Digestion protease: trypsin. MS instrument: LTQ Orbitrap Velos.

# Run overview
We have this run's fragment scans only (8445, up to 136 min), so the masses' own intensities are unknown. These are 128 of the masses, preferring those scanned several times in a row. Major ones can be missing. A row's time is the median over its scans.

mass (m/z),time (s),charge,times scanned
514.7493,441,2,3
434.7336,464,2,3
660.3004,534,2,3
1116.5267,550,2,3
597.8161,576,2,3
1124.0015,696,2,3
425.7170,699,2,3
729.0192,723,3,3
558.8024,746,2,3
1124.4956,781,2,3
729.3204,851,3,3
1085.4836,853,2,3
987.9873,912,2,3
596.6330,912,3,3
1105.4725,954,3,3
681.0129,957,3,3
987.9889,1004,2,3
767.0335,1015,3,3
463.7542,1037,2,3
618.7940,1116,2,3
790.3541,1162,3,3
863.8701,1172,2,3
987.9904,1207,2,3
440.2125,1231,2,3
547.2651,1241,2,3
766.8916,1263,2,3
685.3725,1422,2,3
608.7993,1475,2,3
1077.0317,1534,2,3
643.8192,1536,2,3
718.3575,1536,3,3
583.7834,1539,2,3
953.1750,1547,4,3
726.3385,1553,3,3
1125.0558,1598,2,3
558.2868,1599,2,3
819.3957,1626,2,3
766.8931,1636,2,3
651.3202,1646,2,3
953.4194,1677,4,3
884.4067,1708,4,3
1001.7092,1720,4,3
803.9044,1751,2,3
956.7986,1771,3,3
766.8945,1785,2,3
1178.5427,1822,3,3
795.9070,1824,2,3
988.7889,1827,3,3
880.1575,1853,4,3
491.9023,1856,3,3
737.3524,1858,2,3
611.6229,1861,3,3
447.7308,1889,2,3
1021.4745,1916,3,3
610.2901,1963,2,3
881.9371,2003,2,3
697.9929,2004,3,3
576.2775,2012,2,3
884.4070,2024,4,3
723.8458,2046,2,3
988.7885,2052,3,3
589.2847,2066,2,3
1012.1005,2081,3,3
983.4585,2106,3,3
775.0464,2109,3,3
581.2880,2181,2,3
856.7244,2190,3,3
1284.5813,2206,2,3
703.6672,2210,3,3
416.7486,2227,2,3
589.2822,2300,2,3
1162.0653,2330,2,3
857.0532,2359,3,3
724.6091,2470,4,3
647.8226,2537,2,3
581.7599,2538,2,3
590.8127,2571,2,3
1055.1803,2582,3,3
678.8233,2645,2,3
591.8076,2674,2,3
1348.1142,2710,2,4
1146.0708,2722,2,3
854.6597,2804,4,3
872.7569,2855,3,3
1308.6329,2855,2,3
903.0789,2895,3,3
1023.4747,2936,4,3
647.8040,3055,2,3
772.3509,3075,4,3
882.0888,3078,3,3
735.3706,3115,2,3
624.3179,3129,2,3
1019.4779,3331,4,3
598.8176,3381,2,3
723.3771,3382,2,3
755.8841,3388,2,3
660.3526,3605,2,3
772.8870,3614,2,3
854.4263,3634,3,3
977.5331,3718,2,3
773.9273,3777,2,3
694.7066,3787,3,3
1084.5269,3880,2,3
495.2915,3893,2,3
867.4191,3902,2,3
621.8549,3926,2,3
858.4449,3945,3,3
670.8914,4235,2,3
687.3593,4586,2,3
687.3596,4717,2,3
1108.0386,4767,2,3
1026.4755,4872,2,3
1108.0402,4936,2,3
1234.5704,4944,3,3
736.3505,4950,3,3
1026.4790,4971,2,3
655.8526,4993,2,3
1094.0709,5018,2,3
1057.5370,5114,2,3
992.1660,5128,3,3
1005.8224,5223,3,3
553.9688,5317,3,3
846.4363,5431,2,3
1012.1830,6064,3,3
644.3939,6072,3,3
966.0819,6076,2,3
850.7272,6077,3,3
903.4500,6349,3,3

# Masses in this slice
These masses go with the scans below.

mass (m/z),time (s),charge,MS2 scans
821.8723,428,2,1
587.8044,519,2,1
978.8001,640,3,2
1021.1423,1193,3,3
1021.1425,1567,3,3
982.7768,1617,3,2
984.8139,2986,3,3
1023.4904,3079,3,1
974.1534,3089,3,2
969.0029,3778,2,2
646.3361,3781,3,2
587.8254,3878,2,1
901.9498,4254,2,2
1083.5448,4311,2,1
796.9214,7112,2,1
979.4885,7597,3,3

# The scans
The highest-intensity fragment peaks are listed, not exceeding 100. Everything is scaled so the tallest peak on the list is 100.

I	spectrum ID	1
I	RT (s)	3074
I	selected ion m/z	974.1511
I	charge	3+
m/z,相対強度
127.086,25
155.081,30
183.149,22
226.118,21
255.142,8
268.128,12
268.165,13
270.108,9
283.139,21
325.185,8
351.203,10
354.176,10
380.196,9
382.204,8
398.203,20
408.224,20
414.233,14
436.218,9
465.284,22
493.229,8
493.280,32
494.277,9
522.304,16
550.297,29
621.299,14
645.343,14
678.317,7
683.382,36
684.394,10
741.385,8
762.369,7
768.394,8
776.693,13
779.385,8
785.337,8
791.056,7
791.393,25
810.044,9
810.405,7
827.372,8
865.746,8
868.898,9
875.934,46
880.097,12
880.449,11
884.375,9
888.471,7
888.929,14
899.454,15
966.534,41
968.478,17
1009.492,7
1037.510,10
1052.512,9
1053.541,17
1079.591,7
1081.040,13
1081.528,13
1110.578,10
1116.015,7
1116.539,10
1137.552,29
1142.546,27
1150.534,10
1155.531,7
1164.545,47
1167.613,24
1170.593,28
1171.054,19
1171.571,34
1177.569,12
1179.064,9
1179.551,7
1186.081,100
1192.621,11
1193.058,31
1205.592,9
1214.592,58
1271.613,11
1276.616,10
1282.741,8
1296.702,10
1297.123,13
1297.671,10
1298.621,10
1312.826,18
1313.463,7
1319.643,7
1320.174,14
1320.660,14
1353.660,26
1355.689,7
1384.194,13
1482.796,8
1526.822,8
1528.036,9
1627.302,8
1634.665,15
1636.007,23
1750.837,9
Putative peptide: GPAGPIGPP(ox)GPAGQPGDKGEGGSP(ox)GLP(ox)GIAGPR [70%]; else none of these [30%]
Annotated peaks: 127.086 is a2, 155.081 is b2, 226.118 is b3, 255.142 is y2-NH3, 268.128 is internal-GPP(ox), 268.165 is internal-GPI, 270.108 is internal-PGD, 283.139 is b4, 325.185 is internal-GPIG, 354.176 is internal-PAGQ, 380.196 is b5, 398.203 is internal-PGDK, 436.218 is internal-PP(ox)GPA, 465.284 is a6, 493.280 is b6, 522.304 is a7, 550.297 is b7, 683.382 is y7, 741.385 is y16(2+), 875.934 is y19(2+), 966.534 is y10, 968.478 is y21(2+), 1052.512 is y23(2+), 1081.040 is y24(2+), 1110.578 is y12, 1137.552 is y25(2+), 1167.613 is y13, 1170.593 is b14, 1177.569 is y26-NH3(2+), 1186.081 is y26(2+), 1205.592 is y27-H2O(2+), 1214.592 is y27(2+), 1319.643 is y29(2+), 1353.660 is y15, 1750.837 is y19

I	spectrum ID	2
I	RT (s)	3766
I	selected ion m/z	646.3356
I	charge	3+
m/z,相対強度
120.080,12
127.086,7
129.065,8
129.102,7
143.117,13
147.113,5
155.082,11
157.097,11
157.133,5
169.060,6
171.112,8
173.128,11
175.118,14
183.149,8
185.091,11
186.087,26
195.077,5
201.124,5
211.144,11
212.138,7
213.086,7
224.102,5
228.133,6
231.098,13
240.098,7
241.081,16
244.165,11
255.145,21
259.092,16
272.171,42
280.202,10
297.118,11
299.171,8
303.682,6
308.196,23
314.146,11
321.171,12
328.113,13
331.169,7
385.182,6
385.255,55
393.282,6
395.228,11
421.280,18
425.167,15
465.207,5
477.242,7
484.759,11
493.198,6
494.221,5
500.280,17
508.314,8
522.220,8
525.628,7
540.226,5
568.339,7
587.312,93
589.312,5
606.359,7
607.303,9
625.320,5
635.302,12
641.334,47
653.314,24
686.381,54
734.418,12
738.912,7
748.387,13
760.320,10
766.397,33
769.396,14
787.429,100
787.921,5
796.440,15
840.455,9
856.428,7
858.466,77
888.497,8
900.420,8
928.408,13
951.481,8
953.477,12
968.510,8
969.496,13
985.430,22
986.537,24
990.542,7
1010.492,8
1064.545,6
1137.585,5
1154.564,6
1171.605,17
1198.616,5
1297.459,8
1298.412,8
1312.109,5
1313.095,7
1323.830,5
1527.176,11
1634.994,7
Putative peptide: EESPPLIGQQATVSDIPR [99%]
Annotated peaks: 143.117 is internal-IG-CO, 157.097 is internal-SP-CO, 171.112 is internal-IG, 173.128 is internal-TV-CO, 175.118 is y1, 183.149 is internal-PL-CO, 185.091 is internal-SP, 186.087 is internal-GQ, 201.124 is internal-TV, 211.144 is internal-PL, 231.098 is a2, 241.081 is b2-H2O, 255.145 is y2-NH3, 259.092 is b2, 272.171 is y2, 299.171 is internal-IGQ, 308.196 is internal-PPL, 314.146 is internal-GQQ, 328.113 is b3-H2O, 385.182 is internal-GQQA, 385.255 is y3, 395.228 is internal-SPPL, 421.280 is internal-PPLI, 425.167 is b4-H2O, 484.759 is y9-H2O(2+), 500.280 is y4, 522.220 is b5-H2O, 540.226 is b5, 587.312 is y5, 606.359 is internal-PPLIGQ, 625.320 is a6, 635.302 is b6-H2O, 653.314 is b6, 686.381 is y6, 738.912 is y14-H2O(2+), 748.387 is b7-H2O, 766.397 is b7, 787.429 is y7, 787.921 is y15-NH3(2+), 796.440 is y15(2+), 840.455 is y8-H2O, 858.466 is y8, 951.481 is b9, 968.510 is y9-H2O, 969.496 is y9-NH3, 1171.605 is y11

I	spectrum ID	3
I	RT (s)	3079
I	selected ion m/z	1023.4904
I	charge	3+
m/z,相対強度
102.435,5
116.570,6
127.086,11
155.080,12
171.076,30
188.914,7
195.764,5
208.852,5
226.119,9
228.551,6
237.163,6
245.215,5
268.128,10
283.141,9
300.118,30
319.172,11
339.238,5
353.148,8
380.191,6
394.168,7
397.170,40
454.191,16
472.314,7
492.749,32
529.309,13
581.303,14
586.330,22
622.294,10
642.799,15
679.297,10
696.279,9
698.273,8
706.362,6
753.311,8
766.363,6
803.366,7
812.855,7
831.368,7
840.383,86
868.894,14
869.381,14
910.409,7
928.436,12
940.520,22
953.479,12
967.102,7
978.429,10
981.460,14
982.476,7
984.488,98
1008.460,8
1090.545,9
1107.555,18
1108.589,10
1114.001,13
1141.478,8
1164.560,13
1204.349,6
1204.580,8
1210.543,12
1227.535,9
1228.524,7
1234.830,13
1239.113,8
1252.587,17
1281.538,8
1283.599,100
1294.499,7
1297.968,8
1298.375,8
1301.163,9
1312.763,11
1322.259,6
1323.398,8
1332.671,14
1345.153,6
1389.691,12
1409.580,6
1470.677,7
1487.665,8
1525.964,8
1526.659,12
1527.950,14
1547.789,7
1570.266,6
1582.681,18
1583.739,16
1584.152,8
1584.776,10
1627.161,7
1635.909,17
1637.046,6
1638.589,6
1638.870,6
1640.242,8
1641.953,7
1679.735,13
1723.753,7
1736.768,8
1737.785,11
Putative peptide: GPQGLQGQQGGVGPAGPP(ox)GEP(ox)GEP(ox)GPMGPIGSR [35%]; else none of these [65%]
Annotated peaks: 127.086 is a2, 155.080 is b2, 226.119 is internal-GPA, 268.128 is internal-GPP(ox), 283.141 is b3, 300.118 is internal-P(ox)GE, 319.172 is y3, 397.170 is internal-PP(ox)GE, 492.749 is y10(2+), 529.309 is y5, 581.303 is b6, 586.330 is y6, 831.368 is y17-H2O(2+), 840.383 is y17(2+), 868.894 is y18(2+), 981.460 is y21(2+), 984.488 is y10, 1090.545 is b12-NH3, 1107.555 is b12, 1164.560 is b13, 1283.599 is y13, 1332.671 is b15, 1389.691 is b16, 1736.768 is y18, 1737.785 is y18 iso1

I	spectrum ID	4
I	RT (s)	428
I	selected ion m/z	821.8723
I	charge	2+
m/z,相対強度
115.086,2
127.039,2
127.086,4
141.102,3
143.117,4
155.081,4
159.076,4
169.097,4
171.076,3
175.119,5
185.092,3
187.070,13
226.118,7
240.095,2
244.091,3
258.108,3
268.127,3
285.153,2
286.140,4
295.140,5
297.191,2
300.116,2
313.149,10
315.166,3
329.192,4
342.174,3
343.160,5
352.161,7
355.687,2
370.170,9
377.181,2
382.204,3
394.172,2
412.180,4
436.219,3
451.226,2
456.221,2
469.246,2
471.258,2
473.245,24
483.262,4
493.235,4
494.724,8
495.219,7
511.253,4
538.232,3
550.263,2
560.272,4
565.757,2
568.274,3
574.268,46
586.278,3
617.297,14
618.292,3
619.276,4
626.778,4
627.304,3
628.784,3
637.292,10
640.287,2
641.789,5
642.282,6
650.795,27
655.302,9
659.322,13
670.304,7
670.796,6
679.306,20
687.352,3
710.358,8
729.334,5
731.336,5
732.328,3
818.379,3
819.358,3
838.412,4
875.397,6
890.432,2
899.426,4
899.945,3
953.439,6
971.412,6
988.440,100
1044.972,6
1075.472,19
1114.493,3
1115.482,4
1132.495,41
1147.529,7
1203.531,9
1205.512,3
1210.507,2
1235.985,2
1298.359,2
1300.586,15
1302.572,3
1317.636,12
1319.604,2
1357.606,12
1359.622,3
Putative peptide: GEVGPAGSP(ox)GSNGSP(ox)GQR [75%]; else none of these [25%]
Annotated peaks: 127.086 is internal-GP-CO, 141.102 is internal-PA-CO, 155.081 is internal-GP, 159.076 is a2, 169.097 is internal-PA, 171.076 is internal-P(ox)G, 175.119 is y1, 187.070 is b2, 226.118 is internal-GPA, 240.095 is internal-GSP(ox)-H2O, 258.108 is internal-GSP(ox), 268.127 is b3-H2O, 286.140 is b3, 313.149 is internal-PAGS, 315.166 is a4, 343.160 is b4, 456.221 is y4-NH3, 473.245 is y4, 493.235 is b6-H2O, 494.724 is y10(2+), 511.253 is b6, 550.263 is b7-H2O, 560.272 is y5, 568.274 is b7, 617.297 is y6, 627.304 is a8, 637.292 is b8-H2O, 641.789 is y14-H2O(2+), 642.282 is y14-NH3(2+), 650.795 is y14(2+), 655.302 is b8, 670.304 is y15-H2O(2+), 670.796 is y15-NH3(2+), 679.306 is y15(2+), 731.336 is y7, 818.379 is y8, 875.397 is y9, 971.412 is y10-NH3, 988.440 is y10, 1075.472 is y11, 1114.493 is y12-H2O, 1132.495 is y12, 1203.531 is y13, 1300.586 is y14, 1357.606 is y15

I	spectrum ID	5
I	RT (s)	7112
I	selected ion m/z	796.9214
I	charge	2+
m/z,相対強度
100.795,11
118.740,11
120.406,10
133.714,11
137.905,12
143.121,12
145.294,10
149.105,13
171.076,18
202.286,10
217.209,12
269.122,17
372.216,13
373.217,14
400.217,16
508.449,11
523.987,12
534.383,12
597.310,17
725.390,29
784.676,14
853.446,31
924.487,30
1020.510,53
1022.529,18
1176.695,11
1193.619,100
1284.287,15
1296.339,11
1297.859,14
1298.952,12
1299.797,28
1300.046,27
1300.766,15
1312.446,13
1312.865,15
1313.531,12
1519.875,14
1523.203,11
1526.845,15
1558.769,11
Putative peptide: GATGLP(ox)GVAGAP(ox)GLP(ox)GPR [35%]; else none of these [65%]
Annotated peaks: 269.122 is b4-H2O, 400.217 is b5, 597.310 is y13(2+), 725.390 is y7, 853.446 is y9, 924.487 is y10, 1020.510 is b13-H2O, 1193.619 is y13

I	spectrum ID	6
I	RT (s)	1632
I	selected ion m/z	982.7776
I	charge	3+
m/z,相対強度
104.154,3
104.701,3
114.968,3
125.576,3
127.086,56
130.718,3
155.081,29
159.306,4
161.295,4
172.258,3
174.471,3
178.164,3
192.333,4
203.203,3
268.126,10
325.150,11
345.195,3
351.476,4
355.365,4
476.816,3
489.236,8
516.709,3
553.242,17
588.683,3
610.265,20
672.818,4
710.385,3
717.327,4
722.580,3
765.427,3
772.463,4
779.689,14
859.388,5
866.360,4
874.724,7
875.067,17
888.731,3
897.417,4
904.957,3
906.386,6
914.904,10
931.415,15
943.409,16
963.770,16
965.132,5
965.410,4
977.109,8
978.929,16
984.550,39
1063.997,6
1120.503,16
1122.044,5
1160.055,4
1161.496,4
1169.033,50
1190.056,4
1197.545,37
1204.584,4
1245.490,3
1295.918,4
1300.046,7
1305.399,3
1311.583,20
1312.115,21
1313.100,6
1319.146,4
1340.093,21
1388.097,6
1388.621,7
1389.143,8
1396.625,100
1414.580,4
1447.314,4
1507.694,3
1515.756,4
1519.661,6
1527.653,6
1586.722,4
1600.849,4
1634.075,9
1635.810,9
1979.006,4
Putative peptide: GPP(ox)GPMGPP(ox)GLAGP(ox)P(ox)GESGREGAP(ox)GAEGSP(ox)GR [40%]; else none of these [60%]
Annotated peaks: 127.086 is a2, 155.081 is b2, 268.126 is b3, 325.150 is b4, 489.236 is y5, 553.242 is b6, 610.265 is b7, 859.388 is y9, 906.386 is y19-NH3(2+), 914.904 is y19(2+), 931.415 is y30(3+), 943.409 is y20(2+), 963.770 is y31(3+), 977.109 is p-NH3(3+), 978.929 is y21(2+), 1063.997 is y23(2+), 1120.503 is y24(2+), 1169.033 is y25(2+), 1197.545 is y26(2+), 1311.583 is y28(2+), 1340.093 is y29(2+), 1388.097 is y30-NH3(2+), 1396.625 is y30(2+), 1527.653 is y16-H2O

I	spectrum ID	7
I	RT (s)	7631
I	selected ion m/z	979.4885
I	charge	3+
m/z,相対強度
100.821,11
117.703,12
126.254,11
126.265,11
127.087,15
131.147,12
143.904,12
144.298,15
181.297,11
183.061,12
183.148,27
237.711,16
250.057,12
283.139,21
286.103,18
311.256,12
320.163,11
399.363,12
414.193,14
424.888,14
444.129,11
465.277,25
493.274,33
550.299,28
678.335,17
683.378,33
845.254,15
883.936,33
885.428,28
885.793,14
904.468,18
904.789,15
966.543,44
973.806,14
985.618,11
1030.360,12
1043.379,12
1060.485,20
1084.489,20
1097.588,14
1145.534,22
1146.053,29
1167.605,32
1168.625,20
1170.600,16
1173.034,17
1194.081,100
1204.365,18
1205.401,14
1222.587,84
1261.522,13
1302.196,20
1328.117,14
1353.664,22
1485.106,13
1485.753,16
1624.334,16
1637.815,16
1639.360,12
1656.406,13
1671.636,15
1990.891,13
Putative peptide: GPAGPIGPP(ox)GPAGQP(ox)GDKGEGGSP(ox)GLP(ox)GIAGPR [30%]; else none of these [70%]
Annotated peaks: 127.087 is a2, 283.139 is b4, 286.103 is internal-P(ox)GD, 493.274 is b6, 550.299 is b7, 683.378 is y7, 883.936 is y19(2+), 885.428 is b20(2+), 966.543 is y10, 973.806 is p-NH3(3+), 1167.605 is y13, 1170.600 is b14, 1194.081 is y26(2+), 1222.587 is y27(2+), 1353.664 is y15

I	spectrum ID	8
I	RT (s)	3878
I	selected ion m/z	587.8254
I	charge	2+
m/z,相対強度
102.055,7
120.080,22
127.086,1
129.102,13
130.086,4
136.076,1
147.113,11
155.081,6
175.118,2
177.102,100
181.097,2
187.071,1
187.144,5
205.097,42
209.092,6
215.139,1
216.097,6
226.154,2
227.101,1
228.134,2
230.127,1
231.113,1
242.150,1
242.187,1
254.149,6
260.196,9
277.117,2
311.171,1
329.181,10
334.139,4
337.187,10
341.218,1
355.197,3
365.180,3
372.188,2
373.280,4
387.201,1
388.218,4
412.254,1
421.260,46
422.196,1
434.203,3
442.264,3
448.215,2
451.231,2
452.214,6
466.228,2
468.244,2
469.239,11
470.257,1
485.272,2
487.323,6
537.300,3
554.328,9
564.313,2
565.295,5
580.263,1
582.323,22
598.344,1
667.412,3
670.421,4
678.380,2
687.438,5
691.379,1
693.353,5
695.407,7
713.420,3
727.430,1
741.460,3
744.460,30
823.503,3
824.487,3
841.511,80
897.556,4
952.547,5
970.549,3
Putative peptide: GFEPGVTNILK [99%]
Annotated peaks: 102.055 is immonium E, 120.080 is immonium F, 127.086 is internal-PG-CO, 129.102 is y1-H2O, 130.086 is y1-NH3, 147.113 is y1, 155.081 is internal-PG, 177.102 is a2, 205.097 is b2, 209.092 is internal-EP-H2O, 216.097 is internal-TN, 227.101 is internal-EP, 228.134 is internal-NI, 242.187 is y2-H2O, 254.149 is internal-PGV, 260.196 is y2, 277.117 is internal-FE, 311.171 is internal-TNI-H2O, 329.181 is internal-TNI, 334.139 is b3, 341.218 is internal-NIL, 355.197 is internal-PGVT, 372.188 is internal-GVTN, 373.280 is y3, 412.254 is y8-H2O(2+), 421.260 is y8(2+), 442.264 is internal-TNIL, 469.239 is internal-PGVTN, 487.323 is y4, 582.323 is internal-PGVTNI, 687.438 is y6, 727.430 is y7-NH3, 744.460 is y7, 823.503 is y8-H2O, 824.487 is y8-NH3, 841.511 is y8, 952.547 is y9-H2O, 970.549 is y9

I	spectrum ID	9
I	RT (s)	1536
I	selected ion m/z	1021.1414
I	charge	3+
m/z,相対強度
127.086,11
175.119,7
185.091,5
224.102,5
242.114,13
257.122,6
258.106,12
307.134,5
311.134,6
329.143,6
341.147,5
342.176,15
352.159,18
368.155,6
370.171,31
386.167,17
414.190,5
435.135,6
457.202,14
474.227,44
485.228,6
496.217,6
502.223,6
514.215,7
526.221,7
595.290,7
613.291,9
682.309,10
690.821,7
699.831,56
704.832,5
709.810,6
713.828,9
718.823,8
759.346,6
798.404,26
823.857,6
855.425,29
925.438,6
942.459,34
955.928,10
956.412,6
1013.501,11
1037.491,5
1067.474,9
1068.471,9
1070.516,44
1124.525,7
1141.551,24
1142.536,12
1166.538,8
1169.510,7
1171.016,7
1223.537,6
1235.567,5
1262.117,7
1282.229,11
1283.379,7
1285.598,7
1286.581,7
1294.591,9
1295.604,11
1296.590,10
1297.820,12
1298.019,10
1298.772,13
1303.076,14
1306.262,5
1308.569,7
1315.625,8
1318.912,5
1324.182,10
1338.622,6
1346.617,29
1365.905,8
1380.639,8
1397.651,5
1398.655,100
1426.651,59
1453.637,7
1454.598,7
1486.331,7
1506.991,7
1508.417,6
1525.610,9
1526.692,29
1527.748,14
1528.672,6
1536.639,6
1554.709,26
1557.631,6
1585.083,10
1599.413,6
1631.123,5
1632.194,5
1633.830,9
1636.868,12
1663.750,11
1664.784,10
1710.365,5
Putative peptide: GPSGAP(ox)GPDGNKGEAGAVGAP(ox)GSAGASGPGGLP(ox)GER [35%]; else none of these [65%]
Annotated peaks: 127.086 is a2, 175.119 is y1, 185.091 is internal-PS, 224.102 is b3-H2O, 242.114 is b3, 258.106 is internal-GEA, 329.143 is internal-SGAP(ox), 342.176 is y7-H2O(2+), 352.159 is b5-H2O, 370.171 is b5, 386.167 is internal-P(ox)GSAG, 457.202 is y4-NH3, 474.227 is y4, 690.821 is y16-H2O(2+), 699.831 is y16(2+), 709.810 is b17-H2O(2+), 718.823 is b17(2+), 759.346 is b18-H2O(2+), 798.404 is y8, 823.857 is b20-NH3(2+), 855.425 is y9, 925.438 is y10-NH3, 942.459 is y10, 1013.501 is y11, 1070.516 is y12, 1124.525 is y13-NH3, 1141.551 is y13, 1285.598 is y15, 1294.591 is b32(2+), 1308.569 is b15, 1346.617 is y31(2+), 1380.639 is y16-H2O, 1398.655 is y16, 1526.692 is y18, 1663.750 is b20

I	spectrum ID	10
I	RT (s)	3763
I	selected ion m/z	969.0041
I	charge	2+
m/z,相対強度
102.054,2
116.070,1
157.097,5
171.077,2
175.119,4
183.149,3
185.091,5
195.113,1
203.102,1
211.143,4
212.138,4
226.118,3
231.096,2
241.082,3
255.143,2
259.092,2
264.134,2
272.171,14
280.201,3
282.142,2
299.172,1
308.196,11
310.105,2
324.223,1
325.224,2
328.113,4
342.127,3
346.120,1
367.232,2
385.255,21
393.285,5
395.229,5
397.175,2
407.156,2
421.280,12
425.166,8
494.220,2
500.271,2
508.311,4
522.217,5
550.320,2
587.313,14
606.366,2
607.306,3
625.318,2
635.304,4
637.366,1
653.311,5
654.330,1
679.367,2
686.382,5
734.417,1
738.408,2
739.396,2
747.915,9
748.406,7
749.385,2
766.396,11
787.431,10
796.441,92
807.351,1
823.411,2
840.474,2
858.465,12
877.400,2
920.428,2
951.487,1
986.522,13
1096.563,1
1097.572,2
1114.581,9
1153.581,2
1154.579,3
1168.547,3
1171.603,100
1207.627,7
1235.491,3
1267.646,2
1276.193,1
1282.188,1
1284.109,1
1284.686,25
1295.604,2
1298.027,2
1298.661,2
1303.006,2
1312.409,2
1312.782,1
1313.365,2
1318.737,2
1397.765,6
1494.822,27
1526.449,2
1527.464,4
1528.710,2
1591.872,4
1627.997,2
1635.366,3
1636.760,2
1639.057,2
The same neutral mass as scan 2, at another charge and at about the same time. Recurring here: that scan's y2, y3, y5, y6, y7, y8, y11 and y15(2+).
Putative peptide: EESPPLIGQQATVSDIPR [99%]
Annotated peaks: 102.054 is a1, 157.097 is internal-SP-CO, 175.119 is y1, 183.149 is internal-PL-CO, 185.091 is internal-SP, 195.113 is internal-PP, 211.143 is internal-PL, 231.096 is a2, 241.082 is b2-H2O, 255.143 is y2-NH3, 259.092 is b2, 264.134 is internal-SPP-H2O, 272.171 is y2, 282.142 is internal-SPP, 299.172 is internal-IGQ, 308.196 is internal-PPL, 328.113 is b3-H2O, 346.120 is b3, 385.255 is y3, 395.229 is internal-SPPL, 421.280 is internal-PPLI, 425.166 is b4-H2O, 522.217 is b5-H2O, 587.313 is y5, 625.318 is a6, 635.304 is b6-H2O, 637.366 is internal-PLIGQQ, 653.311 is b6, 686.382 is y6, 739.396 is y14-NH3(2+), 747.915 is y14(2+), 766.396 is b7, 787.431 is y7, 796.441 is y15(2+), 823.411 is b8, 858.465 is y8, 986.522 is y9, 1096.563 is y10-H2O, 1097.572 is y10-H2O iso1, 1114.581 is y10, 1154.579 is y11-NH3, 1171.603 is y11, 1284.686 is y12, 1397.765 is y13, 1494.822 is y14, 1591.872 is y15

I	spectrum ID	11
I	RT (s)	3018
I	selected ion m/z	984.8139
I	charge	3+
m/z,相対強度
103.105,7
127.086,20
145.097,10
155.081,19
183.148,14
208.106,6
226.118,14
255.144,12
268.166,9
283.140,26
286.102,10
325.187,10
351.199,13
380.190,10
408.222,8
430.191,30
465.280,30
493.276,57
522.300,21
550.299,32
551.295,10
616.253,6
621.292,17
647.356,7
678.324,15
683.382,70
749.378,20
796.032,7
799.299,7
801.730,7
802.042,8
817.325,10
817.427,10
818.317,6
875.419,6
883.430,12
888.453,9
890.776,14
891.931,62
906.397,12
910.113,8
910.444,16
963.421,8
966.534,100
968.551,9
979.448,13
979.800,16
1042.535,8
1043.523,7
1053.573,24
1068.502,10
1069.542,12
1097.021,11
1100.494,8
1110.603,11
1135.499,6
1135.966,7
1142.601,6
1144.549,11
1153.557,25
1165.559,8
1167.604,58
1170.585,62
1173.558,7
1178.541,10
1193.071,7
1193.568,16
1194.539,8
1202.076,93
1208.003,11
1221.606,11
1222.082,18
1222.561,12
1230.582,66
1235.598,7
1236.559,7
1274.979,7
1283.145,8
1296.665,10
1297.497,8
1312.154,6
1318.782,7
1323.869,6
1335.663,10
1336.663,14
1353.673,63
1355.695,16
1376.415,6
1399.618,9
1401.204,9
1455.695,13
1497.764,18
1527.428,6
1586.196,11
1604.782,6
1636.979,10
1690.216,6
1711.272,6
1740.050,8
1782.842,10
Putative peptide: unassigned

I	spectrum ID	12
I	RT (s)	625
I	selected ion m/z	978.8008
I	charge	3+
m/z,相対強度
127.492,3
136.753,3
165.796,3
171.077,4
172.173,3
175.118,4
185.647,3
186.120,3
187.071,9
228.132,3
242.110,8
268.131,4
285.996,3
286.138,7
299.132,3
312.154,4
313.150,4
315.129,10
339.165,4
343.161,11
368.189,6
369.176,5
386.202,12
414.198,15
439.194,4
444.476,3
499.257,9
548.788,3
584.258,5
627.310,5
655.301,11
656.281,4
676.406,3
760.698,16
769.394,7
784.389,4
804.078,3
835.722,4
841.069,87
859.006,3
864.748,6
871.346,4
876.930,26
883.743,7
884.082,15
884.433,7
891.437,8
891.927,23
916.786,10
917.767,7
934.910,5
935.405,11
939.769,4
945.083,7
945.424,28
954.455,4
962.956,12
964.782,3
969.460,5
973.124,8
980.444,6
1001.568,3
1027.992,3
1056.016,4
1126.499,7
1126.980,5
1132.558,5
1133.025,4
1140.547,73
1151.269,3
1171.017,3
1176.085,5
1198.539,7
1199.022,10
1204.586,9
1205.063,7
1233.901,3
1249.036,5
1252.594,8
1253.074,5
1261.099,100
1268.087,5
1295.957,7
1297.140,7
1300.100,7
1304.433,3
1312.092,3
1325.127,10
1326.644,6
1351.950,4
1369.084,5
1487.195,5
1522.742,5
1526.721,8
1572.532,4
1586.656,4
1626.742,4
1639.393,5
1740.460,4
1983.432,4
Putative peptide: GEVGAP(ox)GAP(ox)GGKGDSGAP(ox)GERGPP(ox)GTAGIP(ox)GAR [30%]; else GEVGAP(ox)GAP(ox)GGKGDSGAP(ox)GERGP(ox)P(ox)GTAGIPGAR [5%]; else none of these [65%]
Positional isomers that this scan does not fully resolve.
Annotated peaks (first sequence): 175.118 is y1, 187.071 is b2, 228.132 is internal-VGA, 242.110 is internal-GAP(ox), 268.131 is b3-H2O, 286.138 is b3, 299.132 is internal-GAP(ox)G, 313.150 is internal-AP(ox)GA, 343.161 is b4, 369.176 is internal-PP(ox)GT, 386.202 is a5, 414.198 is b5, 584.258 is b7, 627.310 is a8, 655.301 is b8, 769.394 is y16(2+), 876.930 is y19(2+), 954.455 is y21-NH3(2+), 962.956 is y21(2+), 973.124 is p-NH3(3+), 1140.547 is y25(2+), 1204.586 is y27(2+), 1252.594 is y28-NH3(2+), 1261.099 is y28(2+), 1325.127 is y30(2+)

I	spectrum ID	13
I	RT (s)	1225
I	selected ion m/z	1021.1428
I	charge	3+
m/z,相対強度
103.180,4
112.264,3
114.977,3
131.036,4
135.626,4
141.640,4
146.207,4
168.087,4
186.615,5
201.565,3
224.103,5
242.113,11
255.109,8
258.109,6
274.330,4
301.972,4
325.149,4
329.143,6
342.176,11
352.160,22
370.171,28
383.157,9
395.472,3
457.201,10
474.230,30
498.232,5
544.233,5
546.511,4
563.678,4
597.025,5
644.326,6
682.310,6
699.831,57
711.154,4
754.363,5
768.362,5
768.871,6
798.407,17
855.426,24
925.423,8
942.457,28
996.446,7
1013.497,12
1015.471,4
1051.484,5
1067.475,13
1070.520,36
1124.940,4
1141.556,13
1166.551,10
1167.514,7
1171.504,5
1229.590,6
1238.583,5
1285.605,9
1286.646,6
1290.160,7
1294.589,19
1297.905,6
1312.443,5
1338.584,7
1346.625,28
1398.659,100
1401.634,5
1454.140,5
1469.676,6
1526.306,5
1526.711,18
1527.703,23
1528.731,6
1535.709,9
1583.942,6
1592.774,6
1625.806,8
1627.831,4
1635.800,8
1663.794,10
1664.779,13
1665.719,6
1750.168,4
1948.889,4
Putative peptide: GPSGAP(ox)GPDGNKGEAGAVGAP(ox)GSAGASGPGGLP(ox)GER [30%]; else none of these [70%]
Annotated peaks: 224.103 is b3-H2O, 242.113 is b3, 258.109 is internal-GEA, 329.143 is internal-SGAP(ox), 342.176 is y7-H2O(2+), 352.160 is b5-H2O, 370.171 is b5, 383.157 is internal-P(ox)GPD, 457.201 is y4-NH3, 474.230 is y4, 644.326 is y6, 699.831 is y16(2+), 768.362 is b18(2+), 798.407 is y8, 855.426 is y9, 925.423 is y10-NH3, 942.457 is y10, 996.446 is b24(2+), 1013.497 is y11, 1015.471 is p-NH3(3+), 1051.484 is b12, 1070.520 is y12, 1141.556 is y13, 1285.605 is y15, 1294.589 is b32(2+), 1346.625 is y31(2+), 1398.659 is y16, 1401.634 is y33-H2O(2+), 1469.676 is y17, 1526.711 is y18, 1527.703 is y18 iso1, 1535.709 is b18, 1625.806 is y19

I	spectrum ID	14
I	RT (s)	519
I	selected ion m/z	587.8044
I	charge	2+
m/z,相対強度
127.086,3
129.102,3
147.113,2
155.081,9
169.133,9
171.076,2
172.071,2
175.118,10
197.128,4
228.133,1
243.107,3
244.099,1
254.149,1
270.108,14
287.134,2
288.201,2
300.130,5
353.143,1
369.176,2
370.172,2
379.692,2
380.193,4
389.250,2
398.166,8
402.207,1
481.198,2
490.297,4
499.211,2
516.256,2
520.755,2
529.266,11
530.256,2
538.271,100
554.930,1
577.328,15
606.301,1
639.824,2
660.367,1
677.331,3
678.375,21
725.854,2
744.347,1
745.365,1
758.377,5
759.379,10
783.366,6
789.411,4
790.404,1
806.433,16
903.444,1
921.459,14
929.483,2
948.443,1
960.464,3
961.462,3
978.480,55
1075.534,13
Putative peptide: VPGDQTSTTIR [99%]
Annotated peaks: 127.086 is internal-PG-CO, 155.081 is internal-PG, 169.133 is a2, 175.118 is y1, 197.128 is b2, 254.149 is b3, 270.108 is internal-PGD, 288.201 is y2, 369.176 is b4, 389.250 is y3, 398.166 is internal-PGDQ, 490.297 is y4, 499.211 is internal-PGDQT, 529.266 is y10-H2O(2+), 538.271 is y10(2+), 577.328 is y5, 660.367 is y6-H2O, 678.375 is y6, 789.411 is y7-NH3, 806.433 is y7, 903.444 is y8-H2O, 921.459 is y8, 960.464 is y9-H2O, 961.462 is y9-NH3, 978.480 is y9, 1075.534 is y10

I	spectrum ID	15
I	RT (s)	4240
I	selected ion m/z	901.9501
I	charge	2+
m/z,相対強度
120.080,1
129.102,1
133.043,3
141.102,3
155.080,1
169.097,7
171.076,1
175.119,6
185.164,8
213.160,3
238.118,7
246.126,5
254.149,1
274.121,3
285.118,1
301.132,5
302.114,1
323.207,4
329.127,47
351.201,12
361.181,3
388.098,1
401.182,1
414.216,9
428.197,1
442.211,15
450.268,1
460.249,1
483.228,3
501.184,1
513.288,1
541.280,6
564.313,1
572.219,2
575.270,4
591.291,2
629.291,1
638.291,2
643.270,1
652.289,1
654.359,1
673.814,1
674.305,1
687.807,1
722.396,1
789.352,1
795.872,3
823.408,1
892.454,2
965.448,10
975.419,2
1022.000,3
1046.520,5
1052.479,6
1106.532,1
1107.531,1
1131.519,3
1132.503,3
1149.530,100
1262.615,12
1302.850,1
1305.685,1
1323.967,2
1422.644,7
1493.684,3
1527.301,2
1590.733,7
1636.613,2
Putative peptide: VIPAC(cam)LPSPNYMVADR [99%]
Annotated peaks: 133.043 is immonium C(cam), 141.102 is internal-PA-CO, 169.097 is internal-PA, 175.119 is y1, 185.164 is a2, 213.160 is b2, 246.126 is internal-C(cam)L-CO, 274.121 is internal-C(cam)L, 329.127 is internal-PAC(cam), 361.181 is y3, 442.211 is internal-IPAC(cam), 460.249 is y4, 483.228 is y8(2+), 513.288 is a5, 541.280 is b5, 575.270 is y10(2+), 591.291 is y5, 654.359 is b6, 795.872 is y14(2+), 965.448 is y8, 1052.479 is y9, 1131.519 is y10-H2O, 1132.503 is y10-NH3, 1149.530 is y10, 1262.615 is y11, 1422.644 is y12, 1493.684 is y13, 1590.733 is y14

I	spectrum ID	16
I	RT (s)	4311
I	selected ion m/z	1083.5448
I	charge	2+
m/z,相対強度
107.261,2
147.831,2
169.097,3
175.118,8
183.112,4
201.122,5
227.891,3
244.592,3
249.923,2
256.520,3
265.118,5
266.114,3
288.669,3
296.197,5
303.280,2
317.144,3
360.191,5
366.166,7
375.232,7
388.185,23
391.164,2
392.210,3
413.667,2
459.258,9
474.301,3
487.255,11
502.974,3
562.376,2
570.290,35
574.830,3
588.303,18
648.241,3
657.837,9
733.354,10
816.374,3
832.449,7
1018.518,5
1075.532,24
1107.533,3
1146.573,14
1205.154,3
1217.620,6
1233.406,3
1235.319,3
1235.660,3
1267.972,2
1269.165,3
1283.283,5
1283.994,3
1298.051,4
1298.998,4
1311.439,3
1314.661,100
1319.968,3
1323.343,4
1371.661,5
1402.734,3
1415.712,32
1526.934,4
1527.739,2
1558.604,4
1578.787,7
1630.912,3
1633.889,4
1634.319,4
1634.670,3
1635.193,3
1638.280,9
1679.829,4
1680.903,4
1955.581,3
Putative peptide: (pyro)-QYLVTYTPAAGGETQEVTVR [90%]
Annotated peaks: 169.097 is internal-PA, 175.118 is y1, 183.112 is internal-VT-H2O, 201.122 is internal-VT, 265.118 is internal-TY, 360.191 is a3, 366.166 is internal-TYT, 375.232 is y3, 388.185 is b3, 459.258 is a4, 474.301 is y4, 487.255 is b4, 570.290 is b5-H2O, 588.303 is b5, 657.837 is y13(2+), 733.354 is b6-H2O, 832.449 is y7, 1018.518 is y9, 1075.532 is y10, 1146.573 is y11, 1217.620 is y12, 1314.661 is y13, 1415.712 is y14, 1578.787 is y15, 1679.829 is y16

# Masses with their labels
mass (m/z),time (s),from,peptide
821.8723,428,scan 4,GEVGPAGSP(ox)GSNGSP(ox)GQR (uncertain)
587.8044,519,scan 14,VPGDQTSTTIR
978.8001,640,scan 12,GEVGAP(ox)GAP(ox)GGKGDSGAP(ox)GERGPP(ox)GTAGIP(ox)GAR (only a guess)
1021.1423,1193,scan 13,GPSGAP(ox)GPDGNKGEAGAVGAP(ox)GSAGASGPGGLP(ox)GER (only a guess)
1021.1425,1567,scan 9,GPSGAP(ox)GPDGNKGEAGAVGAP(ox)GSAGASGPGGLP(ox)GER (only a guess)
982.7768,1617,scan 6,GPP(ox)GPMGPP(ox)GLAGP(ox)P(ox)GESGREGAP(ox)GAEGSP(ox)GR (only a guess)
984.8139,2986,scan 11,unknown
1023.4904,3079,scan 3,GPQGLQGQQGGVGPAGPP(ox)GEP(ox)GEP(ox)GPMGPIGSR (only a guess)
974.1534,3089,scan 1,GPAGPIGPP(ox)GPAGQPGDKGEGGSP(ox)GLP(ox)GIAGPR (uncertain)
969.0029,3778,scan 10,EESPPLIGQQATVSDIPR
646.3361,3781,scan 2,EESPPLIGQQATVSDIPR
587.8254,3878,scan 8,GFEPGVTNILK
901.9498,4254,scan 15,VIPAC(cam)LPSPNYMVADR
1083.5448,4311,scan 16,(pyro)-QYLVTYTPAAGGETQEVTVR
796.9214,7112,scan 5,GATGLP(ox)GVAGAP(ox)GLP(ox)GPR (only a guess)
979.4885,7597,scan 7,GPAGPIGPP(ox)GPAGQP(ox)GDKGEGGSP(ox)GLP(ox)GIAGPR (only a guess)